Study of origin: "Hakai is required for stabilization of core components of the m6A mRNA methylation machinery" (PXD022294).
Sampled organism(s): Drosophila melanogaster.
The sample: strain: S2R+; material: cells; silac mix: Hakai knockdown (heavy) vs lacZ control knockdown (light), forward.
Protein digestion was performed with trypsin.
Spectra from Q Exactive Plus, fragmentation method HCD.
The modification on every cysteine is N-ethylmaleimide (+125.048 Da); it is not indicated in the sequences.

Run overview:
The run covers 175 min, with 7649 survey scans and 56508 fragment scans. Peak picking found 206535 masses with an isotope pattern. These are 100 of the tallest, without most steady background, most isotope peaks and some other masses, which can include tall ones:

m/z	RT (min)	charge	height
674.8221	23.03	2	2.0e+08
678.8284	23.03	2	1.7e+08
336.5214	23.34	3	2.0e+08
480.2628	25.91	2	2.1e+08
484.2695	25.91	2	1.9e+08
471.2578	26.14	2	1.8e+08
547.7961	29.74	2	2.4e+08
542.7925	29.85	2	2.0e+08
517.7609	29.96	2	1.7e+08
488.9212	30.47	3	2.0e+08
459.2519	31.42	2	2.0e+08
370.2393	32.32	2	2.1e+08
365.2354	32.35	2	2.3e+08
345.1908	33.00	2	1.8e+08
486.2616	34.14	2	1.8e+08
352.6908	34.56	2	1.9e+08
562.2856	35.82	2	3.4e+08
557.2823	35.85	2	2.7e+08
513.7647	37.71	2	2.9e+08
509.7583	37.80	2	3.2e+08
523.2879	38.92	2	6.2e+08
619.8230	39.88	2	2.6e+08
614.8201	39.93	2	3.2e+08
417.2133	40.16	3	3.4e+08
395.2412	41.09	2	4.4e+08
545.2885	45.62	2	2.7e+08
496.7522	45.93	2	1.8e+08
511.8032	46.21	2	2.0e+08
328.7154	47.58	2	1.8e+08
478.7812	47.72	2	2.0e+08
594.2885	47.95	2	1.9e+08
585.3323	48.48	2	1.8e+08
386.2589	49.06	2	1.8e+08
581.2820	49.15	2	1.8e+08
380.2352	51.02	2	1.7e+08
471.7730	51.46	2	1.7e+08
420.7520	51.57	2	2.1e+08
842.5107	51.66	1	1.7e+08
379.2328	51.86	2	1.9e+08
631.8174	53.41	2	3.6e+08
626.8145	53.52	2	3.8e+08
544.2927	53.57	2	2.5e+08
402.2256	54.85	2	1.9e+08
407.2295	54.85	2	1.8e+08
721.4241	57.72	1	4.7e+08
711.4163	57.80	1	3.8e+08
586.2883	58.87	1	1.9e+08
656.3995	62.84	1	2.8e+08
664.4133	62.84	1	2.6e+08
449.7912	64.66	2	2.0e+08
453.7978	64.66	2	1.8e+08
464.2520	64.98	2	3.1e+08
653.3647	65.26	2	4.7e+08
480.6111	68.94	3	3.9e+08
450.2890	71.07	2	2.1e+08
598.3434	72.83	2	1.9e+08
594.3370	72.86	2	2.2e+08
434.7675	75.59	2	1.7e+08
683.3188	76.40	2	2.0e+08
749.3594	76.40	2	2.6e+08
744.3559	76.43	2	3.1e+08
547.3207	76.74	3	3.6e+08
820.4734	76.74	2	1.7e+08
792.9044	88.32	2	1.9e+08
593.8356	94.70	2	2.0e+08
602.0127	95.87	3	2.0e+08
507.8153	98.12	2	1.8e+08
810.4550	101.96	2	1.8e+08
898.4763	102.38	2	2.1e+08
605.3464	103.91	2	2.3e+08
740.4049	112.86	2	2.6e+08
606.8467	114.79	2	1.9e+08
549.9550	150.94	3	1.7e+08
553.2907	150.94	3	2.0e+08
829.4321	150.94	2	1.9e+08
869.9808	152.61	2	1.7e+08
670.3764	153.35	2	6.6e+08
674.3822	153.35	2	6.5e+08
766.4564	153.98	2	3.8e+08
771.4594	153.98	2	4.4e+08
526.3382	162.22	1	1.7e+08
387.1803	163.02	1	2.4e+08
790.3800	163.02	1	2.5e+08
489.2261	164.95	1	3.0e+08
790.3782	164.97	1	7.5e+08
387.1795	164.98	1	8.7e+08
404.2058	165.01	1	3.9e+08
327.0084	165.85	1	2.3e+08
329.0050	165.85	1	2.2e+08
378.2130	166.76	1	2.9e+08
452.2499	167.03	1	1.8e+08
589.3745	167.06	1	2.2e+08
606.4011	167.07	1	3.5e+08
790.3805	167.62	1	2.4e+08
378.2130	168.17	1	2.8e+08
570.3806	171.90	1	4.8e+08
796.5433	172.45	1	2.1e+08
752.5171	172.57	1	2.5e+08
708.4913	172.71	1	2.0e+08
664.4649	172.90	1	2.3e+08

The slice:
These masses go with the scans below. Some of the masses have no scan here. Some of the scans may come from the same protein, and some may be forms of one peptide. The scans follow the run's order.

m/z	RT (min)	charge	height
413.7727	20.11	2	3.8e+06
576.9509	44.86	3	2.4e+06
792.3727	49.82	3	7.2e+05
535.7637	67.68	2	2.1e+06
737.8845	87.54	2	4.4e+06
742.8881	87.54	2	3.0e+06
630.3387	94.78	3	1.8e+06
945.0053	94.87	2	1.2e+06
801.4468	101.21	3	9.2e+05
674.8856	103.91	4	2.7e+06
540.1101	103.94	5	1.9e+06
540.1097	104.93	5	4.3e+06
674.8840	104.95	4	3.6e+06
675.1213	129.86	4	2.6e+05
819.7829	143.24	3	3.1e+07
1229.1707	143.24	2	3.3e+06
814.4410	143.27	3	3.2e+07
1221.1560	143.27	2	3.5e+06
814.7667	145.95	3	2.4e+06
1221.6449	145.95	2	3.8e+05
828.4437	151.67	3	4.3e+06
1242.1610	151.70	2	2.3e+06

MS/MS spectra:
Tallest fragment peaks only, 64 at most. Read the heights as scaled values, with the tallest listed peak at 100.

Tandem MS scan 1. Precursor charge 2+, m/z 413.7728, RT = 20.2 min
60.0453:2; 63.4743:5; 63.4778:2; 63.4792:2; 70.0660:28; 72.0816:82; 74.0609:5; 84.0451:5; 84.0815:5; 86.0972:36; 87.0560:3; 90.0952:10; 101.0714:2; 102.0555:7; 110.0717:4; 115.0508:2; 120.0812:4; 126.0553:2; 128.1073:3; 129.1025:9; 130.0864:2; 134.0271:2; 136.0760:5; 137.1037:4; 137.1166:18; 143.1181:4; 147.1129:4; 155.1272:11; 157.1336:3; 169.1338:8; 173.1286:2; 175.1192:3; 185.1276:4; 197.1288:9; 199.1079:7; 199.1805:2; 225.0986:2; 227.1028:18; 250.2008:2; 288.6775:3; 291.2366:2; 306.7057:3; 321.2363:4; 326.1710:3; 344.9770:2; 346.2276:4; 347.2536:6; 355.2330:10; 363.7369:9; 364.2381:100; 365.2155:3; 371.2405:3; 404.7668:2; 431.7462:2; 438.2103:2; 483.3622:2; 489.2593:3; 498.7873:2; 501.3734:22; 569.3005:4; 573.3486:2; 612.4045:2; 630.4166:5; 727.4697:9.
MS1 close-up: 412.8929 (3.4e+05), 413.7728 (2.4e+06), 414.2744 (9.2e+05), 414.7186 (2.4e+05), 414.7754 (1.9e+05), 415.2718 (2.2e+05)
Likeliest peptide: VPEPLK[Label:13C(6)15N(2)]K[Label:13C(6)15N(2)] - 0.98
Protein: serine--tRNA ligase (SerRS, Q9VQL1)
Peak identities:
m/z 155.1272: y1 +K[Label:13C(6)15N(2)]
m/z 291.2366: y2 +K[Label:13C(6)15N(2)]
m/z 501.3734: y4 +PL
m/z 630.4166: y5 +E
m/z 727.4697: y6 +P
m/z 364.2381: y6++
m/z 197.1288: b2 +VP
m/z 326.1710: b3 +E
m/z 137.1166: y1-H2O
m/z 483.3622: y4-H2O
m/z 612.4045: y5-H2O
m/z 306.7057: y5-H2O++
m/z 355.2330: y6-H2O++
m/z 169.1338: a2
m/z 404.7668: p-H2O++
m/z 199.1079: internal PE-CO
m/z 227.1028: internal PE
m/z 250.2008: internal LK[Label:13C(6)15N(2)]
m/z 347.2536: internal PLK[Label:13C(6)15N(2)]
m/z 573.3486: internal PEPLK[Label:13C(6)15N(2)]
m/z 70.0660: imm P
m/z 72.0816: imm V
m/z 84.0451: imm E-H2O
m/z 86.0972: imm L/I
m/z 102.0555: imm E

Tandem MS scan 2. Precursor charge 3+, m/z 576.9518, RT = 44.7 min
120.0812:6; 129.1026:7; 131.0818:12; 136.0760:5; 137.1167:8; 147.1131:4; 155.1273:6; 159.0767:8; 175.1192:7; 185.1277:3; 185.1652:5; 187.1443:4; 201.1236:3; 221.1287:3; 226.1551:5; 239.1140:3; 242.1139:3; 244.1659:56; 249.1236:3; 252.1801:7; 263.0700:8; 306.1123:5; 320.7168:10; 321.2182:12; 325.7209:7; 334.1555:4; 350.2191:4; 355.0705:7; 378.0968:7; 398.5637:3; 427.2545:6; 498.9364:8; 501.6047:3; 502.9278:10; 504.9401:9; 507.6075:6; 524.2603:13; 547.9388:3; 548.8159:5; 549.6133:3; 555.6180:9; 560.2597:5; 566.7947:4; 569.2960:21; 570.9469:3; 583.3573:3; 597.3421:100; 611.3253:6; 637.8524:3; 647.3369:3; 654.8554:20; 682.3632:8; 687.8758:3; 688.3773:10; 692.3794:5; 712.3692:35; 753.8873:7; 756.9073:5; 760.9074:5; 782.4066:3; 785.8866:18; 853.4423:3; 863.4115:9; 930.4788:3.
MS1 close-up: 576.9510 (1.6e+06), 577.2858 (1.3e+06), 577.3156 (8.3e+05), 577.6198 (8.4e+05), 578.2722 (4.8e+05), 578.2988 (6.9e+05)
Likeliest peptide: SAM[Oxidation]DDPSGVGGRPPLTR - 0.99
Protein: Protein interacting with Ttk69 and Sin3A, isoform D (Pits, B7Z143)
Peak identities:
m/z 175.1192: y1 +R
m/z 583.3573: y5
m/z 427.2545: y8++ +GGR
m/z 548.8159: y11++ +SGV
m/z 597.3421: y12++ +P
m/z 654.8554: y13++ +D
m/z 712.3692: y14++ +D
m/z 785.8866: y15++ +M[Oxidation]
m/z 524.2603: y15+++
m/z 547.9388: y16+++ +A
m/z 159.0767: b2 +SA
m/z 306.1123: b3 +M[Oxidation]
m/z 753.8873: y15-CH4SO++
m/z 242.1139: b3-CH4SO
m/z 131.0818: a2
m/z 555.6180: p-CH4SO+++
m/z 570.9469: p-H2O+++
m/z 378.0968: internal M[Oxidation]DD

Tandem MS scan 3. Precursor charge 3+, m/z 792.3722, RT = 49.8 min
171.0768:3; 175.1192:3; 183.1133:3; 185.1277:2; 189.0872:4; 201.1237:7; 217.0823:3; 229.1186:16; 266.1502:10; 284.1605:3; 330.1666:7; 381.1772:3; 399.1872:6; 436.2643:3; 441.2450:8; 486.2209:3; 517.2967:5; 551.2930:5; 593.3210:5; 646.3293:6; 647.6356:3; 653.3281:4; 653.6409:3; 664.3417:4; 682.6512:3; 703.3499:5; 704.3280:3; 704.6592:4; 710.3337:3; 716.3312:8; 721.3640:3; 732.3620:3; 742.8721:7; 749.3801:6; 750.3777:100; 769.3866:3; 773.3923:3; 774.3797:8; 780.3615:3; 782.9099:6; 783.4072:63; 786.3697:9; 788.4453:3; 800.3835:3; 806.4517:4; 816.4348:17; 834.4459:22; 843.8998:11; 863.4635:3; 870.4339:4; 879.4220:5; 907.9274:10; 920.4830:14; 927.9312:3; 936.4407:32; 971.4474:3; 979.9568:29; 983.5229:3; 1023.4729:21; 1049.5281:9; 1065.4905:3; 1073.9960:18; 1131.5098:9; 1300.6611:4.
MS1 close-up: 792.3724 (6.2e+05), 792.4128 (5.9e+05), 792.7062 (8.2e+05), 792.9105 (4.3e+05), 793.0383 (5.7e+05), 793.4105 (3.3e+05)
Likeliest peptide: unknown

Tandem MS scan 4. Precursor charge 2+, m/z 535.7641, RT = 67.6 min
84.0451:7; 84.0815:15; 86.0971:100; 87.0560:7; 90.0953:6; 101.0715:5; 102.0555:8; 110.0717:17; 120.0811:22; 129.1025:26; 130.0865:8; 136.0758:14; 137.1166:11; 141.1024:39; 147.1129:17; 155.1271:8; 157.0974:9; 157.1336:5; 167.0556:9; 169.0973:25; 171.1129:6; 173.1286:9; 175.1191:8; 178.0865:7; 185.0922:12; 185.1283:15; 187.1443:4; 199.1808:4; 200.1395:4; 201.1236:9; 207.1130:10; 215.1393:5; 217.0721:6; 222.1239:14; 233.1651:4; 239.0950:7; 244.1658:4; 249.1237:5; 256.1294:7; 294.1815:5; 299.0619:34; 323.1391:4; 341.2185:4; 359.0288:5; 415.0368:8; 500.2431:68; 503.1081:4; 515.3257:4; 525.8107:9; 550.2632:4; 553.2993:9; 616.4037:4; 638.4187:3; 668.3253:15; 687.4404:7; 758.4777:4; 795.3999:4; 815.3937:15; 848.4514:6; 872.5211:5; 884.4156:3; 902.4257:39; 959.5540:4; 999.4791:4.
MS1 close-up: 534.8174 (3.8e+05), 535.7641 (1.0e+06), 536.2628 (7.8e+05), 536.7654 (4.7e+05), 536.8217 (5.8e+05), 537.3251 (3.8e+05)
Likeliest peptide: APSFDASTFK - 0.99
Protein: Protein interacting with Ttk69 and Sin3A, isoform D (Pits, B7Z143)
Peak identities:
m/z 147.1129: y1 +K
m/z 294.1815: y2 +F
m/z 553.2993: y5 +AST
m/z 668.3253: y6 +D
m/z 815.3937: y7 +F
m/z 902.4257: y8 +S
m/z 999.4791: y9 +P
m/z 500.2431: y9++
m/z 169.0973: b2 +AP
m/z 256.1294: b3 +S
m/z 129.1025: y1-H2O
m/z 130.0865: y1-NH3
m/z 884.4156: y8-H2O
m/z 141.1024: a2
m/z 84.0815: imm K-NH3
m/z 120.0811: imm F

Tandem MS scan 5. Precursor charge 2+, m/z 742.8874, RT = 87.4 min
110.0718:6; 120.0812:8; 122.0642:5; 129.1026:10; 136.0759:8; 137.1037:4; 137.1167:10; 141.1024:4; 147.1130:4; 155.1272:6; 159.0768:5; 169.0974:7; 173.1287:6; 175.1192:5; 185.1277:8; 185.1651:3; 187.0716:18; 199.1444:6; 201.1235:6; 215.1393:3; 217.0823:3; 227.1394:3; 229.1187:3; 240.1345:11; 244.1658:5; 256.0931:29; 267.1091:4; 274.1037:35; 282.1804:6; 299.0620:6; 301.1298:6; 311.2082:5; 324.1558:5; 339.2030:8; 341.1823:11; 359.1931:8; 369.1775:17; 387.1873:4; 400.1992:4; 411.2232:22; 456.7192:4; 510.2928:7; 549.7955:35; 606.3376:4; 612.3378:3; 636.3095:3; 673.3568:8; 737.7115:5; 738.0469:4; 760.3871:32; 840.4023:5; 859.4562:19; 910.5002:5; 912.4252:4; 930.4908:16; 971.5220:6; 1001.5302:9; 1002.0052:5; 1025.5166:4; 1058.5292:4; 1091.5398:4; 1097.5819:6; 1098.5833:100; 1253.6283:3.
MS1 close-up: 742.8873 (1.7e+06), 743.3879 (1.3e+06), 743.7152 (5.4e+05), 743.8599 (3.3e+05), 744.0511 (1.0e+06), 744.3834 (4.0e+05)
Likeliest peptide: GESLPAAVSYVPER[Label:13C(6)15N(4)] - 0.99
Protein: Protein interacting with Ttk69 and Sin3A, isoform D (Pits, B7Z143)
Peak identities:
m/z 185.1277: y1 +R[Label:13C(6)15N(4)]
m/z 411.2232: y3 +PE
m/z 510.2928: y4 +V
m/z 673.3568: y5 +Y
m/z 760.3871: y6 +S
m/z 859.4562: y7 +V
m/z 930.4908: y8 +A
m/z 1001.5302: y9 +A
m/z 1098.5833: y10 +P
m/z 549.7955: y10++
m/z 606.3376: y11++ +L
m/z 187.0716: b2 +GE
m/z 274.1037: b3 +S
m/z 387.1873: b4 +L
m/z 256.0931: b3-H2O
m/z 369.1775: b4-H2O
m/z 159.0768: a2
m/z 359.1931: a4
m/z 141.1024: internal PA-CO
m/z 169.0974: internal PA
m/z 173.1287: internal SL-CO
m/z 201.1235: internal SL
m/z 217.0823: internal ES
m/z 240.1345: internal PAA
m/z 282.1804: internal LPA
m/z 339.2030: internal PAAV
m/z 136.0759: imm Y

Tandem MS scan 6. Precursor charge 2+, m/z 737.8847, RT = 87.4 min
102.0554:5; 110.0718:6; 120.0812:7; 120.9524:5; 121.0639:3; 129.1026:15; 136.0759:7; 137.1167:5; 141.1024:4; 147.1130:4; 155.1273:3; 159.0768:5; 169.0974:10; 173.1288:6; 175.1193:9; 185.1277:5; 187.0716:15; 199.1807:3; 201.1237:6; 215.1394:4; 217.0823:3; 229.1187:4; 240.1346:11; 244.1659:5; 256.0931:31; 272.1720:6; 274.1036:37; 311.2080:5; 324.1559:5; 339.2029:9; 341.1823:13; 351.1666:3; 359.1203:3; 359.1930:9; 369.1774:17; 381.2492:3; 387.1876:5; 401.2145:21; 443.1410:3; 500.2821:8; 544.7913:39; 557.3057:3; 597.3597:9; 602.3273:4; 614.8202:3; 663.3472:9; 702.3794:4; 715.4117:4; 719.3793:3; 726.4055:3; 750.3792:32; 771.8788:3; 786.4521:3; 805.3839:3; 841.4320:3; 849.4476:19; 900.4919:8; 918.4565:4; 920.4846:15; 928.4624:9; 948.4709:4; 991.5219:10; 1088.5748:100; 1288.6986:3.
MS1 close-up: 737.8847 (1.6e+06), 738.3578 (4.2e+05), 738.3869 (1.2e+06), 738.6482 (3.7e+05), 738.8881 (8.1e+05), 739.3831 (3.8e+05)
Relative to scan 5, the neutral mass is about 10.01 Da lighter. The peaks in common include that scan's b2, b3 and b4. Moved by the same mass: scan 5's y1 to 175.1193, y3 to 401.2145, y4 to 500.2821, y5 to 663.3472, y6 to 750.3792.
Likeliest peptide: GESLPAAVSYVPER - 0.99
Protein: Protein interacting with Ttk69 and Sin3A, isoform D (Pits, B7Z143)
Peak identities:
m/z 175.1193: y1 +R
m/z 401.2145: y3 +PE
m/z 500.2821: y4 +V
m/z 663.3472: y5 +Y
m/z 750.3792: y6 +S
m/z 849.4476: y7 +V
m/z 920.4846: y8 +A
m/z 991.5219: y9 +A
m/z 1088.5748: y10 +P
m/z 544.7913: y10++
m/z 1288.6986: y12 +SL
m/z 187.0716: b2 +GE
m/z 274.1036: b3 +S
m/z 387.1876: b4 +L
m/z 256.0931: b3-H2O
m/z 369.1774: b4-H2O
m/z 159.0768: a2
m/z 359.1930: a4
m/z 141.1024: internal PA-CO
m/z 169.0974: internal PA
m/z 173.1288: internal SL-CO
m/z 201.1237: internal SL
m/z 217.0823: internal ES
m/z 240.1346: internal PAA
m/z 339.2029: internal PAAV
m/z 102.0554: imm E
m/z 136.0759: imm Y

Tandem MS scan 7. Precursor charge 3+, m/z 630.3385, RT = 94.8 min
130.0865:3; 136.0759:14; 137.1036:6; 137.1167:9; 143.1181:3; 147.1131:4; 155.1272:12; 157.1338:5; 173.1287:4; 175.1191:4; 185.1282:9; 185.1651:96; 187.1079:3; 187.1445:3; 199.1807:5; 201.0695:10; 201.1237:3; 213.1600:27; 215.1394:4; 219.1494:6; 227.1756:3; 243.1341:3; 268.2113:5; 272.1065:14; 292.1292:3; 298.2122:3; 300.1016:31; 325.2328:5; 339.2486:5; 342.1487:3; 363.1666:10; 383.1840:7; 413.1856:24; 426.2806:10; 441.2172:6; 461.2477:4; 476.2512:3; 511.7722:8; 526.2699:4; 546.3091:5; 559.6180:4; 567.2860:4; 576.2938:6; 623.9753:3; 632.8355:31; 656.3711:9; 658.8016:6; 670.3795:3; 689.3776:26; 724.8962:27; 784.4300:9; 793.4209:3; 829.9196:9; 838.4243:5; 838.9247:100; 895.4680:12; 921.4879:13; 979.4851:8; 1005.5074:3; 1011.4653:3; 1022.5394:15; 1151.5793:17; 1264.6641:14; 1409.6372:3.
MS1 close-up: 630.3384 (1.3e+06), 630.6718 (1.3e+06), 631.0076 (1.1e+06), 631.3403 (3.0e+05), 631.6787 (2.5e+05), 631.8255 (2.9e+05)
Likeliest peptide: VICAILETHQTETGIK[Label:13C(6)15N(2)] - 0.99
Protein: serine--tRNA ligase (SerRS, Q9VQL1)
Peak identities:
m/z 155.1272: y1 +K[Label:13C(6)15N(2)]
m/z 268.2113: y2 +I
m/z 325.2328: y3 +G
m/z 426.2806: y4 +T
m/z 656.3711: y6 +TE
m/z 784.4300: y7 +Q
m/z 921.4879: y8 +H
m/z 461.2477: y8++
m/z 1022.5394: y9 +T
m/z 511.7722: y9++
m/z 1151.5793: y10 +E
m/z 576.2938: y10++
m/z 1264.6641: y11 +L
m/z 632.8355: y11++
m/z 689.3776: y12++ +I
m/z 724.8962: y13++ +A
m/z 838.9247: y14++ +C
m/z 559.6180: y14+++
m/z 895.4680: y15++ +I
m/z 213.1600: b2 +VI
m/z 441.2172: b3 +C
m/z 137.1167: y1-H2O
m/z 1005.5074: y9-NH3
m/z 567.2860: y10-H2O++
m/z 829.9196: y14-H2O++
m/z 185.1651: a2
m/z 157.1338: internal AI-CO
m/z 185.1282: internal AI
m/z 199.1807: internal IL-CO
m/z 215.1394: internal LE-CO
m/z 227.1756: internal IL
m/z 243.1341: internal LE
m/z 272.1065: internal CA-CO
m/z 298.2122: internal AIL
m/z 300.1016: internal CA
m/z 342.1487: internal IC
m/z 413.1856: internal ICA
m/z 526.2699: internal ICAI

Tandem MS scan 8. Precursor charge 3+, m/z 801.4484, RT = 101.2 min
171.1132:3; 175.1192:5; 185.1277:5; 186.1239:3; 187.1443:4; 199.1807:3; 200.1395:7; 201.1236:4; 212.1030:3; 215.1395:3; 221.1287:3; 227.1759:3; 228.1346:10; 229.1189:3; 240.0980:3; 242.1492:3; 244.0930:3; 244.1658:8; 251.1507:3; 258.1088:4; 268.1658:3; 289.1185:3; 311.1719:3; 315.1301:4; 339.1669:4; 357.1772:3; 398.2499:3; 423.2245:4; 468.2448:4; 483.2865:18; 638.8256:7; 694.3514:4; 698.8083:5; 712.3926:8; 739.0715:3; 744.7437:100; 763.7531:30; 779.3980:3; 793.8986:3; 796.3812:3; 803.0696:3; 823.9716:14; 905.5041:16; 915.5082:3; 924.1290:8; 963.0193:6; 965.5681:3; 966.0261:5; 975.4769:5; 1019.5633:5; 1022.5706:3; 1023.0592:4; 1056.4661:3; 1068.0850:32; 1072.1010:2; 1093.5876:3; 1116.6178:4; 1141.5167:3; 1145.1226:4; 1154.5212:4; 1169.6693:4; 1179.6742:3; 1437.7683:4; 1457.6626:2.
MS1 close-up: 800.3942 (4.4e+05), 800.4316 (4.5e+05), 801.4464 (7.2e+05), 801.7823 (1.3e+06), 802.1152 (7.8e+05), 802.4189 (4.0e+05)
Likeliest peptide: IGPPLDYPVKLEDAPGGGVRPVR - 0.90
Protein: Protein interacting with Ttk69 and Sin3A, isoform D (Pits, B7Z143)
Peak identities:
m/z 175.1192: y1 +R
m/z 186.1239: y3++ +PV
m/z 965.5681: y10
m/z 483.2865: y10++
m/z 823.9716: y16++
m/z 905.5041: y17++ +Y
m/z 963.0193: y18++ +D
m/z 1019.5633: y19++ +L
m/z 1068.0850: y20++ +P
m/z 712.3926: y20+++
m/z 1116.6178: y21++ +P
m/z 744.7437: y21+++
m/z 1145.1226: y22++ +G
m/z 763.7531: y22+++
m/z 171.1132: b2 +IG
m/z 268.1658: b3 +P
m/z 1437.7683: b13
m/z 212.1030: internal PGG
m/z 423.2245: internal PPLD

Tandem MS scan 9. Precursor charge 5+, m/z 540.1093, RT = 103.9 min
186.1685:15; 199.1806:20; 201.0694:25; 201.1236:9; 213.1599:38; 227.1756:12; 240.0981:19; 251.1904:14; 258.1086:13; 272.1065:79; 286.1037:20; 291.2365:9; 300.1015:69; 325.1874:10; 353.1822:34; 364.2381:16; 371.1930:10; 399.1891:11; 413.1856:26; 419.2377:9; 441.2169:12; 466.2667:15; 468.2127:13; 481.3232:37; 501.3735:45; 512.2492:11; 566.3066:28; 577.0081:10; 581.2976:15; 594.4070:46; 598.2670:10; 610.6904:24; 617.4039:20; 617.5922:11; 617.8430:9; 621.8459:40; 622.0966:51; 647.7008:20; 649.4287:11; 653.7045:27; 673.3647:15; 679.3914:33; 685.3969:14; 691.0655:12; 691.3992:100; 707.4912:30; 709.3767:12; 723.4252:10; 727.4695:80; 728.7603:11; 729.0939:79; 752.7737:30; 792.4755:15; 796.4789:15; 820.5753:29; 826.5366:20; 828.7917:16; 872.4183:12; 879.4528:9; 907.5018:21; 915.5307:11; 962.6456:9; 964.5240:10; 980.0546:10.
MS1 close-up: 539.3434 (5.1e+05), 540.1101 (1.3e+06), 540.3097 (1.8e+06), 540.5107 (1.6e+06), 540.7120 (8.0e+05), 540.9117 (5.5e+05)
Relative to scan 7, the neutral mass is about 807.52 Da heavier. The peaks in common include that scan's b2 and b3. Moved by the same mass, divided by the ion's charge: scan 7's y1 to 962.6456 (y8 here), y9++ to 915.5307 (y16++ here), y10++ to 980.0546 (y17++ here), y14+++ to 828.7917 (y21+++ here).
Likeliest peptide: VICAILETHQTETGIK[Label:13C(6)15N(2)]VPEPLK[Label:13C(6)15N(2)]K[Label:13C(6)15N(2)] - 0.99
Protein: serine--tRNA ligase (SerRS, Q9VQL1)
Peak identities:
m/z 291.2365: y2 +K[Label:13C(6)15N(2)]K[Label:13C(6)15N(2)]
m/z 501.3735: y4 +PL
m/z 251.1904: y4++
m/z 727.4695: y6 +PE
m/z 364.2381: y6++
m/z 826.5366: y7 +V
m/z 962.6456: y8 +K[Label:13C(6)15N(2)]
m/z 617.4039: y11++ +TGI
m/z 796.4789: y14++ +QTE
m/z 577.0081: y15+++ +H
m/z 915.5307: y16++ +T
m/z 610.6904: y16+++
m/z 980.0546: y17++ +E
m/z 653.7045: y17+++
m/z 691.3992: y18+++ +L
m/z 729.0939: y19+++ +I
m/z 752.7737: y20+++ +A
m/z 828.7917: y21+++ +C
m/z 213.1599: b2 +VI
m/z 441.2169: b3 +C
m/z 512.2492: b4 +A
m/z 413.1856: internal ICA

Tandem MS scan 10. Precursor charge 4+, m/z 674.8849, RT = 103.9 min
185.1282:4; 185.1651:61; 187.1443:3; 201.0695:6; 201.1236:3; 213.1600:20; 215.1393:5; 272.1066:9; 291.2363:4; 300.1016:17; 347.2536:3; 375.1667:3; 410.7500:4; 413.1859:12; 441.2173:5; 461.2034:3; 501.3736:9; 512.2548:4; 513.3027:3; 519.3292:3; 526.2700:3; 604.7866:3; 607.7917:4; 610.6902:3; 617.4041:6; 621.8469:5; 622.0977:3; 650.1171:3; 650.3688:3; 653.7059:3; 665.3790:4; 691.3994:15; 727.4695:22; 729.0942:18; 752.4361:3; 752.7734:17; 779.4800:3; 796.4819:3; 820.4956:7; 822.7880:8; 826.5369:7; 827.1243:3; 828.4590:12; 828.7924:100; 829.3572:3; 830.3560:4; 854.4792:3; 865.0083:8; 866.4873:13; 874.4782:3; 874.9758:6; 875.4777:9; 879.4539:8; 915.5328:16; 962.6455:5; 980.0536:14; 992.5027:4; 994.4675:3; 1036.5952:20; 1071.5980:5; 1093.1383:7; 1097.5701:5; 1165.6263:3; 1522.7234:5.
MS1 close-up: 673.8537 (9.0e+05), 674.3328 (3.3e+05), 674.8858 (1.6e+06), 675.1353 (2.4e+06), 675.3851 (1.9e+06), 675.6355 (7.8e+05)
Same neutral mass as scan 9, in a different charge state and at about the same time. The peaks in common include that scan's y16++, y16+++, y17++, y17+++, y18+++, y19+++, y20+++ and y21+++.
Likeliest peptide: VICAILETHQTETGIK[Label:13C(6)15N(2)]VPEPLK[Label:13C(6)15N(2)]K[Label:13C(6)15N(2)] - 0.99
Protein: serine--tRNA ligase (SerRS, Q9VQL1)
Peak identities:
m/z 291.2363: y2 +K[Label:13C(6)15N(2)]K[Label:13C(6)15N(2)]
m/z 501.3736: y4 +PL
m/z 727.4695: y6 +PE
m/z 826.5369: y7 +V
m/z 962.6455: y8 +K[Label:13C(6)15N(2)]
m/z 617.4041: y11++ +TGI
m/z 796.4819: y14++ +QTE
m/z 865.0083: y15++ +H
m/z 915.5328: y16++ +T
m/z 610.6902: y16+++
m/z 980.0536: y17++ +E
m/z 653.7059: y17+++
m/z 1036.5952: y18++ +L
m/z 691.3994: y18+++
m/z 1093.1383: y19++ +I
m/z 729.0942: y19+++
m/z 752.7734: y20+++ +A
m/z 828.7924: y21+++ +C
m/z 621.8469: y21++++
m/z 866.4873: y22+++ +I
m/z 650.1171: y22++++
m/z 213.1600: b2 +VI
m/z 441.2173: b3 +C
m/z 512.2548: b4 +A
m/z 185.1651: a2
m/z 185.1282: internal AI
m/z 272.1066: internal CA-CO
m/z 300.1016: internal CA
m/z 347.2536: internal PLK[Label:13C(6)15N(2)]
m/z 413.1859: internal ICA
m/z 526.2700: internal ICAI
m/z 622.0977: y21++++ M+1
m/z 650.3688: y22++++ M+1

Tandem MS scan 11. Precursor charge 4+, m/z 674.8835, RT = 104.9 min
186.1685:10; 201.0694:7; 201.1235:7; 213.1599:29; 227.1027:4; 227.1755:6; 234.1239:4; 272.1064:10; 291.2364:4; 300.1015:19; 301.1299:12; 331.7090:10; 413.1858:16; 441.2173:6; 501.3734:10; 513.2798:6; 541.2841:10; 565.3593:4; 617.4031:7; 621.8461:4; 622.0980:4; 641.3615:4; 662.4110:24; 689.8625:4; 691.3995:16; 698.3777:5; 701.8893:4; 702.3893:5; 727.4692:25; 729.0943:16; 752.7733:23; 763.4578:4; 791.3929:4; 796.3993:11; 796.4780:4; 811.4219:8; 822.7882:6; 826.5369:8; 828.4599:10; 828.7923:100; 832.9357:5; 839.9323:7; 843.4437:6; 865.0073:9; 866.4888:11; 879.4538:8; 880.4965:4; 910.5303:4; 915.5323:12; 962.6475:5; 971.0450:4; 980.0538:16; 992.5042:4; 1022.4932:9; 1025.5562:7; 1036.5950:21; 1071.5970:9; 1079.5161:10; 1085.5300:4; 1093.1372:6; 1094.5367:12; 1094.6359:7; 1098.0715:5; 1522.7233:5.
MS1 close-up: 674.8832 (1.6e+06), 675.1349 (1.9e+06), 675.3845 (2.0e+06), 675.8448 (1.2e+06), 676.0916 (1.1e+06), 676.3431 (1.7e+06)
The same neutral mass as scan 9, at another charge. Shared peaks include scan 9's y11++, y14++, y16++, y17++, y18+++, y19+++, y20+++ and y21+++.
Likeliest peptide: VICAILETHQTETGIK[Label:13C(6)15N(2)]VPEPLK[Label:13C(6)15N(2)]K[Label:13C(6)15N(2)] - 0.99
Protein: serine--tRNA ligase (SerRS, Q9VQL1)
Peak identities:
m/z 291.2364: y2 +K[Label:13C(6)15N(2)]K[Label:13C(6)15N(2)]
m/z 501.3734: y4 +PL
m/z 727.4692: y6 +PE
m/z 826.5369: y7 +V
m/z 962.6475: y8 +K[Label:13C(6)15N(2)]
m/z 617.4031: y11++ +TGI
m/z 796.4780: y14++ +QTE
m/z 865.0073: y15++ +H
m/z 915.5323: y16++ +T
m/z 980.0538: y17++ +E
m/z 1036.5950: y18++ +L
m/z 691.3995: y18+++
m/z 1093.1372: y19++ +I
m/z 729.0943: y19+++
m/z 752.7733: y20+++ +A
m/z 828.7923: y21+++ +C
m/z 621.8461: y21++++
m/z 866.4888: y22+++ +I
m/z 213.1599: b2 +VI
m/z 441.2173: b3 +C
m/z 971.0450: y17-H2O++
m/z 227.1027: internal PE
m/z 227.1755: internal IL
m/z 272.1064: internal CA-CO
m/z 300.1015: internal CA
m/z 413.1858: internal ICA
m/z 622.0980: y21++++ M+1

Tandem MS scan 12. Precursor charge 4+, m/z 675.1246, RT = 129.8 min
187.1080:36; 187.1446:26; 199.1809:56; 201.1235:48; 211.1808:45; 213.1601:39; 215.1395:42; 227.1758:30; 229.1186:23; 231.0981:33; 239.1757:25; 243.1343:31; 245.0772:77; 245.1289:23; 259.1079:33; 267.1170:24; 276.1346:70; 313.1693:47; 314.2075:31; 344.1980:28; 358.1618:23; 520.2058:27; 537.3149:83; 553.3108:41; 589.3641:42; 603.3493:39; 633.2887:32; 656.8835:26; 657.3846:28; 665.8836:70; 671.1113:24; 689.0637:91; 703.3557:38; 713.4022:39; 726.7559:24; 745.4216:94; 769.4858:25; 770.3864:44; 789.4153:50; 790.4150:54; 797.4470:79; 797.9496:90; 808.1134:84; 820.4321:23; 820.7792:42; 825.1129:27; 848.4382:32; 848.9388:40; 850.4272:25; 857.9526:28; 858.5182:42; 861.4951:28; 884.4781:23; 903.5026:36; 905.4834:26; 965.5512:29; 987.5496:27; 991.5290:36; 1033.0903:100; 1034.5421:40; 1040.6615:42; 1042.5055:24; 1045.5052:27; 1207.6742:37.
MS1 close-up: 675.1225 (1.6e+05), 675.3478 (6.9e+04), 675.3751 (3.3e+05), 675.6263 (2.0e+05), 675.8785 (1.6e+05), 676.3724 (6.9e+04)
Likeliest peptide: FQDEIPFVKPAPIDLELAAAEKQK - 0.90
Protein: serine--tRNA ligase (SerRS, Q9VQL1)
Peak identities:
m/z 603.3493: y5
m/z 745.4216: y7 +AA
m/z 987.5496: y9 +EL
m/z 713.4022: y13++
m/z 797.4470: y15++ +PA
m/z 861.4951: y16++ +K
m/z 1033.0903: y19++ +PFV
m/z 689.0637: y19+++
m/z 726.7559: y20+++ +I
m/z 808.1134: y22+++ +DE
m/z 276.1346: b2 +FQ
m/z 520.2058: b4 +DE
m/z 633.2887: b5 +I
m/z 259.1079: b2-NH3
m/z 790.4150: b14-H2O++
m/z 344.1980: internal PFV
m/z 358.1618: internal DEI
m/z 797.9496: y15++ M+1

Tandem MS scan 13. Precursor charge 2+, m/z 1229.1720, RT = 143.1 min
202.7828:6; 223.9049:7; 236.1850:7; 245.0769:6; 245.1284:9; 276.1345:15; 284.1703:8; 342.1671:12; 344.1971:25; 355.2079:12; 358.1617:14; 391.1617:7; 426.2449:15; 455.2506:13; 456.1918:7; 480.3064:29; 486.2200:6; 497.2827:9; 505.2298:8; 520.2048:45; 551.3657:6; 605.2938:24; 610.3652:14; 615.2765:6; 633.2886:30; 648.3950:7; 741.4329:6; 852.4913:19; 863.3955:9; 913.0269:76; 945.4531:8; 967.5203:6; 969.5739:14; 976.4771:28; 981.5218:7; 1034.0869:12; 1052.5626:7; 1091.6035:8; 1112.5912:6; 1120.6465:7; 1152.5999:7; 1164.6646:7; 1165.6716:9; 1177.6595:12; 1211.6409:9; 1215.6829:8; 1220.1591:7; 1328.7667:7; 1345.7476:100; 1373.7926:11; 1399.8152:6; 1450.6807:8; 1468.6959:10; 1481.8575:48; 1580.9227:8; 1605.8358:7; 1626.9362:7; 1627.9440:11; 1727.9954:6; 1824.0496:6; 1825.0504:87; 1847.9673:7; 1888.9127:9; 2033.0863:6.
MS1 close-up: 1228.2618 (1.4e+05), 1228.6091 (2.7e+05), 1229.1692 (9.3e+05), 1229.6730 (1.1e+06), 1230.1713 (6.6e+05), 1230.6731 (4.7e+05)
Against scan 12, the neutral mass is about 240.14 Da lighter. The peaks in common include that scan's b2, b4 and b5. Shifted by that mass, divided by the ion's charge: that scan's y16++ to 741.4329 (y14++ here), y19++ to 913.0269 (y17++ here).
Likeliest peptide: FQDEIPFVK[Label:13C(6)15N(2)]PAPIDLELAAAEK[Label:13C(6)15N(2)] - 0.99
Protein: serine--tRNA ligase (SerRS, Q9VQL1)
Peak identities:
m/z 284.1703: y2 +EK[Label:13C(6)15N(2)]
m/z 355.2079: y3 +A
m/z 426.2449: y4 +A
m/z 497.2827: y5 +A
m/z 610.3652: y6 +L
m/z 852.4913: y8 +LE
m/z 967.5203: y9 +D
m/z 1177.6595: y11 +PI
m/z 1345.7476: y13 +PA
m/z 1481.8575: y14 +K[Label:13C(6)15N(2)]
m/z 741.4329: y14++
m/z 1580.9227: y15 +V
m/z 1727.9954: y16 +F
m/z 1825.0504: y17 +P
m/z 913.0269: y17++
m/z 969.5739: y18++ +I
m/z 1034.0869: y19++ +E
m/z 1091.6035: y20++ +D
m/z 276.1345: b2 +FQ
m/z 391.1617: b3 +D
m/z 520.2048: b4 +E
m/z 633.2886: b5 +I
m/z 976.4771: b8 +PFV
m/z 1112.5912: b9 +K[Label:13C(6)15N(2)]
m/z 1605.8358: b14
m/z 1847.9673: b16 +LE
m/z 615.2765: b5-H2O
m/z 605.2938: a5
m/z 1220.1591: p-H2O++
m/z 236.1850: internal VK[Label:13C(6)15N(2)]
m/z 245.0769: internal DE
m/z 245.1284: internal PF
m/z 344.1971: internal PFV
m/z 358.1617: internal DEI
m/z 480.3064: internal PFVK[Label:13C(6)15N(2)]
m/z 486.2200: internal QDEI
m/z 648.3950: internal PFVK[Label:13C(6)15N(2)]PA

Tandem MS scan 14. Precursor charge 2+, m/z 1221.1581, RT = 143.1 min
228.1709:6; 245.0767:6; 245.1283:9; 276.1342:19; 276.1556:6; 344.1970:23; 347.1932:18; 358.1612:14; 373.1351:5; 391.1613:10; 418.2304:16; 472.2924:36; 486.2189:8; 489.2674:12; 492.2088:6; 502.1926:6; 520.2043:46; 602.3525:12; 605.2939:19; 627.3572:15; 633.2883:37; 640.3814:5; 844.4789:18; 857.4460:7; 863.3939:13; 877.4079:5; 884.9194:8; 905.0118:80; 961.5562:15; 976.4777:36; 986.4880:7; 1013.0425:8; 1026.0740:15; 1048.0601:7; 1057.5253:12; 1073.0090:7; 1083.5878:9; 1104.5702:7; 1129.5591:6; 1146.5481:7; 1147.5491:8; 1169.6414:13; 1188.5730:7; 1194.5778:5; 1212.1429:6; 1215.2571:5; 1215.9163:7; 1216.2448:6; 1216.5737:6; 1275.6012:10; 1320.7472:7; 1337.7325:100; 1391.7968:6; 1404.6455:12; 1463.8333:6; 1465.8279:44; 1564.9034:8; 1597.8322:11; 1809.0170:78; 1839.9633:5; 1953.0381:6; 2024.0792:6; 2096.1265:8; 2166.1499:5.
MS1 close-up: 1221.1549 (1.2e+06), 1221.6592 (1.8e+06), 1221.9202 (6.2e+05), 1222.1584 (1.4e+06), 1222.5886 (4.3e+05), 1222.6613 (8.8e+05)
Compared with scan 13, this peptide measures about 16.03 Da lighter. Recurring here: that scan's b2, b3, b4, b5 and b8. Moved by the same mass, divided by the ion's charge: that scan's y14 to 1465.8279, y15 to 1564.9034, y17 to 1809.0170, y17++ to 905.0118, y18++ to 961.5562.
Likeliest peptide: FQDEIPFVKPAPIDLELAAAEK - 0.99
Protein: serine--tRNA ligase (SerRS, Q9VQL1)
Peak identities:
m/z 276.1556: y2 +EK
m/z 347.1932: y3 +A
m/z 418.2304: y4 +A
m/z 489.2674: y5 +A
m/z 602.3525: y6 +L
m/z 844.4789: y8 +LE
m/z 1169.6414: y11 +PID
m/z 1337.7325: y13 +PA
m/z 1465.8279: y14 +K
m/z 1564.9034: y15 +V
m/z 1809.0170: y17 +PF
m/z 905.0118: y17++
m/z 961.5562: y18++ +I
m/z 1026.0740: y19++ +E
m/z 276.1342: b2 +FQ
m/z 391.1613: b3 +D
m/z 520.2043: b4 +E
m/z 633.2883: b5 +I
m/z 877.4079: b7 +PF
m/z 976.4777: b8 +V
m/z 1104.5702: b9 +K
m/z 1597.8322: b14
m/z 1839.9633: b16 +LE
m/z 1953.0381: b17 +L
m/z 2024.0792: b18 +A
m/z 1048.0601: b19++ +A
m/z 2166.1499: b20 +A
m/z 1083.5878: b20++
m/z 502.1926: b4-H2O
m/z 492.2088: a4
m/z 605.2939: a5
m/z 1212.1429: p-H2O++
m/z 228.1709: internal VK
m/z 245.0767: internal DE
m/z 245.1283: internal PF
m/z 344.1970: internal PFV
m/z 358.1612: internal DEI
m/z 373.1351: internal QDE
m/z 472.2924: internal PFVK
m/z 486.2189: internal QDEI
m/z 640.3814: internal PFVKPA

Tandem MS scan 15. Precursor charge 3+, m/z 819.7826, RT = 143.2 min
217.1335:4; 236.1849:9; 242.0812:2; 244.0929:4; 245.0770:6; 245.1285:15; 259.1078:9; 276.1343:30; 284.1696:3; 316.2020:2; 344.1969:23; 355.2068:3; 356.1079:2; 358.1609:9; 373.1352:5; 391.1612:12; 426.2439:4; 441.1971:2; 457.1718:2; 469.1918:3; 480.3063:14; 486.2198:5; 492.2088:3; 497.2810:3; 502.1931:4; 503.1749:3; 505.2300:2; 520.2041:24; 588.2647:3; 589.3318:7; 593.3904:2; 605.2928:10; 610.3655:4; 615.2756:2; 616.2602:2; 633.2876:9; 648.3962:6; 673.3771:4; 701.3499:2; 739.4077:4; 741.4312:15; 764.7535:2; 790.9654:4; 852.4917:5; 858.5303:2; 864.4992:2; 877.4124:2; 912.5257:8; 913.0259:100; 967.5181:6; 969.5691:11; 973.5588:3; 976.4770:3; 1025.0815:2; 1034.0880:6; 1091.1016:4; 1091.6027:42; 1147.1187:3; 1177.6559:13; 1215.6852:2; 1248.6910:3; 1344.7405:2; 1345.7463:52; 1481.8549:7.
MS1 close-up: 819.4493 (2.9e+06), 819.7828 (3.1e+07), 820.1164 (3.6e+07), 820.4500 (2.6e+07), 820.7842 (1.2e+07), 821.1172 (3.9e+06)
Same neutral mass as scan 13, in a different charge state and at about the same time. The peaks in common include that scan's y11, y13, y14, y14++, y17++, y18++, y19++ and y20++.
Likeliest peptide: FQDEIPFVK[Label:13C(6)15N(2)]PAPIDLELAAAEK[Label:13C(6)15N(2)] - 0.99
Protein: serine--tRNA ligase (SerRS, Q9VQL1)
Peak identities:
m/z 284.1696: y2 +EK[Label:13C(6)15N(2)]
m/z 355.2068: y3 +A
m/z 426.2439: y4 +A
m/z 497.2810: y5 +A
m/z 610.3655: y6 +L
m/z 739.4077: y7 +E
m/z 852.4917: y8 +L
m/z 967.5181: y9 +D
m/z 1177.6559: y11 +PI
m/z 589.3318: y11++
m/z 1248.6910: y12 +A
m/z 1345.7463: y13 +P
m/z 673.3771: y13++
m/z 1481.8549: y14 +K[Label:13C(6)15N(2)]
m/z 741.4312: y14++
m/z 790.9654: y15++ +V
m/z 864.4992: y16++ +F
m/z 913.0259: y17++ +P
m/z 969.5691: y18++ +I
m/z 1034.0880: y19++ +E
m/z 1091.6027: y20++ +D
m/z 276.1343: b2 +FQ
m/z 391.1612: b3 +D
m/z 520.2041: b4 +E
m/z 633.2876: b5 +I
m/z 877.4124: b7 +PF
m/z 976.4770: b8 +V
m/z 1025.0815: y19-H2O++
m/z 1147.1187: y21-NH3++
m/z 259.1078: b2-NH3
m/z 502.1931: b4-H2O
m/z 503.1749: b4-NH3
m/z 615.2756: b5-H2O
m/z 616.2602: b5-NH3
m/z 492.2088: a4
m/z 605.2928: a5
m/z 217.1335: internal PF-CO
m/z 236.1849: internal VK[Label:13C(6)15N(2)]
m/z 244.0929: internal QD
m/z 245.0770: internal DE
m/z 245.1285: internal PF
m/z 344.1969: internal PFV
m/z 358.1609: internal DEI
m/z 373.1352: internal QDE
m/z 480.3063: internal PFVK[Label:13C(6)15N(2)]
m/z 486.2198: internal QDEI
m/z 648.3962: internal PFVK[Label:13C(6)15N(2)]PA

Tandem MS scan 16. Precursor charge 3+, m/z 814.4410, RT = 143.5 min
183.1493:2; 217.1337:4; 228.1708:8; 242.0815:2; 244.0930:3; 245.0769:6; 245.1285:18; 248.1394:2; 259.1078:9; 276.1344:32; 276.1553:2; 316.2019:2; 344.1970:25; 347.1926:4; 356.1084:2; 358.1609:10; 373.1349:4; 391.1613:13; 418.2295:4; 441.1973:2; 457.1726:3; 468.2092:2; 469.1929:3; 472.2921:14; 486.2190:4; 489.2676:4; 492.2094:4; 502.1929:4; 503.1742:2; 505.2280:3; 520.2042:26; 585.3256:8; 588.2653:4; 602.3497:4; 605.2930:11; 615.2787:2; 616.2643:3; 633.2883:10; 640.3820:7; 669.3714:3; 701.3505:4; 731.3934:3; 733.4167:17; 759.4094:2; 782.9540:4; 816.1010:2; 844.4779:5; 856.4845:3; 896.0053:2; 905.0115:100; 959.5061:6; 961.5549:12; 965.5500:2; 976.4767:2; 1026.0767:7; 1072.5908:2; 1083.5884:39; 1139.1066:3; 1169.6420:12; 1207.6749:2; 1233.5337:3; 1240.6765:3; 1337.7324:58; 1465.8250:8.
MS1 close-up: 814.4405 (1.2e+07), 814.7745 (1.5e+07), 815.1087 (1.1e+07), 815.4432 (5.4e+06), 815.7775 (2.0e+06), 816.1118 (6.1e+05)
The same neutral mass as scan 14, at another charge and at about the same time. Shared peaks include that scan's y6, y8, y11, y13, y14, y17++, y18++ and y19++.
Likeliest peptide: FQDEIPFVKPAPIDLELAAAEK - 0.99
Protein: serine--tRNA ligase (SerRS, Q9VQL1)
Peak identities:
m/z 276.1553: y2 +EK
m/z 347.1926: y3 +A
m/z 418.2295: y4 +A
m/z 489.2676: y5 +A
m/z 602.3497: y6 +L
m/z 731.3934: y7 +E
m/z 844.4779: y8 +L
m/z 959.5061: y9 +D
m/z 1072.5908: y10 +I
m/z 1169.6420: y11 +P
m/z 585.3256: y11++
m/z 1240.6765: y12 +A
m/z 1337.7324: y13 +P
m/z 669.3714: y13++
m/z 1465.8250: y14 +K
m/z 733.4167: y14++
m/z 782.9540: y15++ +V
m/z 856.4845: y16++ +F
m/z 905.0115: y17++ +P
m/z 961.5549: y18++ +I
m/z 1026.0767: y19++ +E
m/z 276.1344: b2 +FQ
m/z 391.1613: b3 +D
m/z 520.2042: b4 +E
m/z 633.2883: b5 +I
m/z 976.4767: b8 +PFV
m/z 1083.5884: b20++
m/z 896.0053: y17-H2O++
m/z 259.1078: b2-NH3
m/z 502.1929: b4-H2O
m/z 503.1742: b4-NH3
m/z 615.2787: b5-H2O
m/z 616.2643: b5-NH3
m/z 248.1394: a2
m/z 492.2094: a4
m/z 605.2930: a5
m/z 217.1337: internal PF-CO
m/z 228.1708: internal VK
m/z 244.0930: internal QD
m/z 245.0769: internal DE
m/z 245.1285: internal PF
m/z 344.1970: internal PFV
m/z 358.1609: internal DEI
m/z 373.1349: internal QDE
m/z 472.2921: internal PFVK
m/z 486.2190: internal QDEI
m/z 640.3820: internal PFVKPA

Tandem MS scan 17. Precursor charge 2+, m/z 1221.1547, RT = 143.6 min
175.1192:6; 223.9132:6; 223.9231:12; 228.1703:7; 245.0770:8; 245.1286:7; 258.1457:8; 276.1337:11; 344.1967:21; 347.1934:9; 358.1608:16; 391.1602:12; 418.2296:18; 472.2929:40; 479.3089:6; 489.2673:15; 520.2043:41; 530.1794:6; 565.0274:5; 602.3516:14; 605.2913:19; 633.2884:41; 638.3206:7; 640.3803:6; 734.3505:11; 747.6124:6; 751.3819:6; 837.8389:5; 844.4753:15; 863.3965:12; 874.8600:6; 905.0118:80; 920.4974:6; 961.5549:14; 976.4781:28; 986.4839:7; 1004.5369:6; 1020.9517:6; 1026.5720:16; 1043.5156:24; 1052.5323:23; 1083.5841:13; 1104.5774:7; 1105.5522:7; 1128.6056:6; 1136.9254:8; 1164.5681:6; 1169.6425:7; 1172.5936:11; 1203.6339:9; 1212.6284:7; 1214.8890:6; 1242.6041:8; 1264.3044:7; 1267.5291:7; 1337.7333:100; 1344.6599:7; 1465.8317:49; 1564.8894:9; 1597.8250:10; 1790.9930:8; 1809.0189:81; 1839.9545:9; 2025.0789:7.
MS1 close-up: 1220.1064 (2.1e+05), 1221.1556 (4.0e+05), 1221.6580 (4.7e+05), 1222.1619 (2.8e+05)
The same neutral mass as scan 16, in a different charge state and at about the same time. Shared peaks include scan 16's y5, y6, y8, y11, y13, y14, y17++ and y18++.
Likeliest peptide: FQDEIPFVKPAPIDLELAAAEK - 0.99
Protein: serine--tRNA ligase (SerRS, Q9VQL1)
Peak identities:
m/z 347.1934: y3 +AEK
m/z 418.2296: y4 +A
m/z 489.2673: y5 +A
m/z 602.3516: y6 +L
m/z 844.4753: y8 +LE
m/z 1169.6425: y11 +PID
m/z 1337.7333: y13 +PA
m/z 1465.8317: y14 +K
m/z 1564.8894: y15 +V
m/z 1809.0189: y17 +PF
m/z 905.0118: y17++
m/z 961.5549: y18++ +I
m/z 276.1337: b2 +FQ
m/z 391.1602: b3 +D
m/z 520.2043: b4 +E
m/z 633.2884: b5 +I
m/z 976.4781: b8 +PFV
m/z 1104.5774: b9 +K
m/z 1597.8250: b14
m/z 1839.9545: b16 +LE
m/z 1083.5841: b20++
m/z 258.1457: y2-H2O
m/z 1790.9930: y17-H2O
m/z 605.2913: a5
m/z 228.1703: internal VK
m/z 245.0770: internal DE
m/z 245.1286: internal PF
m/z 344.1967: internal PFV
m/z 358.1608: internal DEI
m/z 472.2929: internal PFVK
m/z 640.3803: internal PFVKPA

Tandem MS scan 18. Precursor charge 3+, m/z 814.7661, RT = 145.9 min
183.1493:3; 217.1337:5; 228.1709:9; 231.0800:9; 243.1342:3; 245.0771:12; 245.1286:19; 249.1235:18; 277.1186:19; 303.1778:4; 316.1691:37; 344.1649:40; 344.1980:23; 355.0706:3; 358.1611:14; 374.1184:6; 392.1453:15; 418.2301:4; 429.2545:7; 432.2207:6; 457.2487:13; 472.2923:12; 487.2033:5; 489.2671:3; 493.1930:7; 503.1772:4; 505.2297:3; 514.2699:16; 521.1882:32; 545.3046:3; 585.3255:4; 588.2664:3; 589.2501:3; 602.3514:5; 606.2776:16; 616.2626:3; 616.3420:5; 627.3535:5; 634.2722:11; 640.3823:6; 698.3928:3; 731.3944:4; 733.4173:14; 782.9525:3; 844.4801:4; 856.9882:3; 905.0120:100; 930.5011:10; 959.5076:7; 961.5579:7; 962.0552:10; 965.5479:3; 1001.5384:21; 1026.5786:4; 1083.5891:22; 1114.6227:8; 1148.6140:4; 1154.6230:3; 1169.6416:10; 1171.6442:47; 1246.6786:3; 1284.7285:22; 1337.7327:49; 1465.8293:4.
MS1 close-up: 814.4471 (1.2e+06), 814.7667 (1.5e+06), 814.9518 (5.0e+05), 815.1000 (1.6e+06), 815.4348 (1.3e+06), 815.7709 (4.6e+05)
Compared with scan 14, the neutral mass is about 0.97 Da heavier. Recurring here: that scan's y5, y6, y8, y11, y13, y14, y17++ and y18++. Shifted by that mass: scan 14's b3 to 392.1453, b4 to 521.1882, b5 to 634.2722.
Likeliest peptide: FQ[Deamidated]DEIPFVKPAPIDLELAAAEK - 0.98
Protein: serine--tRNA ligase (SerRS, Q9VQL1)
Peak identities:
m/z 418.2301: y4
m/z 489.2671: y5 +A
m/z 602.3514: y6 +L
m/z 731.3944: y7 +E
m/z 844.4801: y8 +L
m/z 959.5076: y9 +D
m/z 1169.6416: y11 +PI
m/z 585.3255: y11++
m/z 1337.7327: y13 +PA
m/z 1465.8293: y14 +K
m/z 733.4173: y14++
m/z 782.9525: y15++ +V
m/z 905.0120: y17++ +PF
m/z 961.5579: y18++ +I
m/z 1083.5891: y20++ +DE
m/z 277.1186: b2 +FQ[Deamidated]
m/z 392.1453: b3 +D
m/z 521.1882: b4 +E
m/z 634.2722: b5 +I
m/z 503.1772: b4-H2O
m/z 616.2626: b5-H2O
m/z 249.1235: a2
m/z 493.1930: a4
m/z 606.2776: a5
m/z 217.1337: internal PF-CO
m/z 228.1709: internal VK
m/z 243.1342: internal EI
m/z 245.0771: internal Q[Deamidated]D
m/z 245.1286: internal PF
m/z 344.1980: internal PFV
m/z 358.1611: internal DEI
m/z 374.1184: internal Q[Deamidated]DE
m/z 472.2923: internal PFVK
m/z 487.2033: internal Q[Deamidated]DEI
m/z 640.3823: internal PFVKPA
m/z 962.0552: y18++ M+1

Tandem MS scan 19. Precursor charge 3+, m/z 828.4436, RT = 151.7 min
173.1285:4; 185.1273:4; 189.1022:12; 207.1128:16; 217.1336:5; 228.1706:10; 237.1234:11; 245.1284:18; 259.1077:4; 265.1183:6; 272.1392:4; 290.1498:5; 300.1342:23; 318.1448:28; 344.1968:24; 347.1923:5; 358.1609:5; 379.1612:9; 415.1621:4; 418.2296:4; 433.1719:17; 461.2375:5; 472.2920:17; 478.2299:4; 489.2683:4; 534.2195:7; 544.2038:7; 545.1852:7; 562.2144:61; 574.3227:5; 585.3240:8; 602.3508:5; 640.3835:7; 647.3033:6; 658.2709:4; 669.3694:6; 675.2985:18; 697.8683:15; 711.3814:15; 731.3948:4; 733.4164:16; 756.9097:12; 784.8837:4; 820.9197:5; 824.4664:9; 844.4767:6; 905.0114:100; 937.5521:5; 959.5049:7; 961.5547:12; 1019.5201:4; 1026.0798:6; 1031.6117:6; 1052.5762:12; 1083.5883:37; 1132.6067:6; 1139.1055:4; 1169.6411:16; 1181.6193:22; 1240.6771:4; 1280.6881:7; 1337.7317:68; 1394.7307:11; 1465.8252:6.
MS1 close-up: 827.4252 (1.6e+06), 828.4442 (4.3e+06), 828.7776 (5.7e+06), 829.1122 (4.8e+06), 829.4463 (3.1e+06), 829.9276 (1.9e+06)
Against scan 14, this peptide measures about 42.01 Da heavier. Shared peaks include that scan's y6, y8, y11, y13, y14, y17++, y18++ and y19++. Shifted by that mass: scan 14's b2 to 318.1448, b3 to 433.1719, b4 to 562.2144, b5 to 675.2985.
Likeliest peptide: [Acetyl]-FQDEIPFVKPAPIDLELAAAEK - 0.60
Protein: serine--tRNA ligase (SerRS, Q9VQL1), if the peptide is right
Peak identities:
m/z 347.1923: y3 +AEK
m/z 418.2296: y4 +A
m/z 489.2683: y5 +A
m/z 602.3508: y6 +L
m/z 731.3948: y7 +E
m/z 844.4767: y8 +L
m/z 959.5049: y9 +D
m/z 1169.6411: y11 +PI
m/z 585.3240: y11++
m/z 1240.6771: y12 +A
m/z 1337.7317: y13 +P
m/z 669.3694: y13++
m/z 1465.8252: y14 +K
m/z 733.4164: y14++
m/z 905.0114: y17++ +PFV
m/z 961.5547: y18++ +I
m/z 1026.0798: y19++ +E
m/z 1083.5883: y20++ +D
m/z 318.1448: b2 +[Acetyl]-FQ
m/z 433.1719: b3 +D
m/z 562.2144: b4 +E
m/z 675.2985: b5 +I
m/z 1139.1055: y21-NH3++
m/z 300.1342: b2-H2O
m/z 415.1621: b3-H2O
m/z 544.2038: b4-H2O
m/z 545.1852: b4-NH3
m/z 658.2709: b5-NH3
m/z 290.1498: a2
m/z 534.2195: a4
m/z 647.3033: a5
m/z 185.1273: internal LA
m/z 217.1336: internal PF-CO
m/z 228.1706: internal VK
m/z 245.1284: internal PF
m/z 344.1968: internal PFV
m/z 358.1609: internal DEI
m/z 472.2920: internal PFVK
m/z 640.3835: internal PFVKPA

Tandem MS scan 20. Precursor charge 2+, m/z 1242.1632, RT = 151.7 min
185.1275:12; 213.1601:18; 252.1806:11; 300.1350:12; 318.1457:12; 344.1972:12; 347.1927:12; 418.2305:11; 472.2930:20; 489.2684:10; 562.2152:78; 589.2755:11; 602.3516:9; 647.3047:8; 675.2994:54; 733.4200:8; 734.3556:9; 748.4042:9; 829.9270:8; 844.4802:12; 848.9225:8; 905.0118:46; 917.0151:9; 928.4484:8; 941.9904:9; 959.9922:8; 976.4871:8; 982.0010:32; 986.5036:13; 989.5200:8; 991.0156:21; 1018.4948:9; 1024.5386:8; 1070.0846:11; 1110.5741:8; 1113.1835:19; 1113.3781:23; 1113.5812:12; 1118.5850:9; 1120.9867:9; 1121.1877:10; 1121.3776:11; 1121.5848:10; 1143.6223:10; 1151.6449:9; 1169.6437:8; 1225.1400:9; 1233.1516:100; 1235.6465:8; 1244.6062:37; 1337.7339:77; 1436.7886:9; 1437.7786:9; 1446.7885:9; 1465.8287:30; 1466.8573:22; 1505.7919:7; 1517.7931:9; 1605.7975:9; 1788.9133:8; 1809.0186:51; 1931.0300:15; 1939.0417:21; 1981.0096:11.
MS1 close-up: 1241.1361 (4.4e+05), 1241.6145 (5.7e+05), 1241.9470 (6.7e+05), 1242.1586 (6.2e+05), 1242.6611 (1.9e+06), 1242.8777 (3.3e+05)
Against scan 14, this peptide measures about 42.01 Da heavier. The peaks in common include that scan's y5, y6, y8, y11, y13, y14, y17 and y17++. Moved by the same mass: that scan's b2 to 318.1457, b4 to 562.2152, b5 to 675.2994, b8 to 1018.4948.
Likeliest peptide: [Acetyl]-FQDEIPFVKPAPIDLELAAAEK - 0.90
Protein: serine--tRNA ligase (SerRS, Q9VQL1)
Peak identities:
m/z 347.1927: y3 +AEK
m/z 418.2305: y4 +A
m/z 489.2684: y5 +A
m/z 602.3516: y6 +L
m/z 844.4802: y8 +LE
m/z 1169.6437: y11 +PID
m/z 1337.7339: y13 +PA
m/z 1465.8287: y14 +K
m/z 733.4200: y14++
m/z 1809.0186: y17 +PFV
m/z 905.0118: y17++
m/z 318.1457: b2 +[Acetyl]-FQ
m/z 562.2152: b4 +DE
m/z 675.2994: b5 +I
m/z 1018.4948: b8 +PFV
m/z 300.1350: b2-H2O
m/z 989.5200: b17-NH3++
m/z 1024.5386: b18-H2O++
m/z 647.3047: a5
m/z 1233.1516: p-H2O++
m/z 185.1275: internal LA
m/z 344.1972: internal PFV
m/z 472.2930: internal PFVK

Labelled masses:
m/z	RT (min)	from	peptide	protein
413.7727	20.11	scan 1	VPEPLK[Label:13C(6)15N(2)]K[Label:13C(6)15N(2)]	SerRS
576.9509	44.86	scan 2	SAM[Oxidation]DDPSGVGGRPPLTR	Pits
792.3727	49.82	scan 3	unknown	-
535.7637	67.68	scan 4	APSFDASTFK	Pits
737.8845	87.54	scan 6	GESLPAAVSYVPER	Pits
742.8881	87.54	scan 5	GESLPAAVSYVPER[Label:13C(6)15N(4)]	Pits
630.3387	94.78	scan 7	VICAILETHQTETGIK[Label:13C(6)15N(2)]	SerRS
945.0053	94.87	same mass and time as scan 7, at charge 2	VICAILETHQTETGIK[Label:13C(6)15N(2)]	SerRS
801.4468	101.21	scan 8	IGPPLDYPVKLEDAPGGGVRPVR	Pits
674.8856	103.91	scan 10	VICAILETHQTETGIK[Label:13C(6)15N(2)]VPEPLK[Label:13C(6)15N(2)]K[Label:13C(6)15N(2)]	SerRS
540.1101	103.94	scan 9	VICAILETHQTETGIK[Label:13C(6)15N(2)]VPEPLK[Label:13C(6)15N(2)]K[Label:13C(6)15N(2)]	SerRS
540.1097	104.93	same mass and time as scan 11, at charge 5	VICAILETHQTETGIK[Label:13C(6)15N(2)]VPEPLK[Label:13C(6)15N(2)]K[Label:13C(6)15N(2)]	SerRS
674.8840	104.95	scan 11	VICAILETHQTETGIK[Label:13C(6)15N(2)]VPEPLK[Label:13C(6)15N(2)]K[Label:13C(6)15N(2)]	SerRS
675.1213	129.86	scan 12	FQDEIPFVKPAPIDLELAAAEKQK	SerRS
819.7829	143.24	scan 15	FQDEIPFVK[Label:13C(6)15N(2)]PAPIDLELAAAEK[Label:13C(6)15N(2)]	SerRS
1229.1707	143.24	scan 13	FQDEIPFVK[Label:13C(6)15N(2)]PAPIDLELAAAEK[Label:13C(6)15N(2)]	SerRS
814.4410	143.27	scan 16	FQDEIPFVKPAPIDLELAAAEK	SerRS
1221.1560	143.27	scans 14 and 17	FQDEIPFVKPAPIDLELAAAEK	SerRS
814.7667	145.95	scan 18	FQ[Deamidated]DEIPFVKPAPIDLELAAAEK	SerRS
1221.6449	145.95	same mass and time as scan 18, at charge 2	FQ[Deamidated]DEIPFVKPAPIDLELAAAEK	SerRS
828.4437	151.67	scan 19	[Acetyl]-FQDEIPFVKPAPIDLELAAAEK (uncertain)	SerRS, if the peptide is right
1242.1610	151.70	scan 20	[Acetyl]-FQDEIPFVKPAPIDLELAAAEK	SerRS

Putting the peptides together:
- Scans 1, 7, 9, 10, 11, 12, 13, 14, 15, 16, 17, 18 and 20: 5 peptides of serine--tRNA ligase (SerRS, Q9VQL1). These scans cover residues 437-459 and 465-488 of its 501 residues. Scan 19 may belong here too.
- Scans 2, 4, 5, 6 and 8: 4 peptides of Protein interacting with Ttk69 and Sin3A, isoform D (Pits, B7Z143). These scans cover residues 157-179, 272-302 and 316-325 of its 630 residues.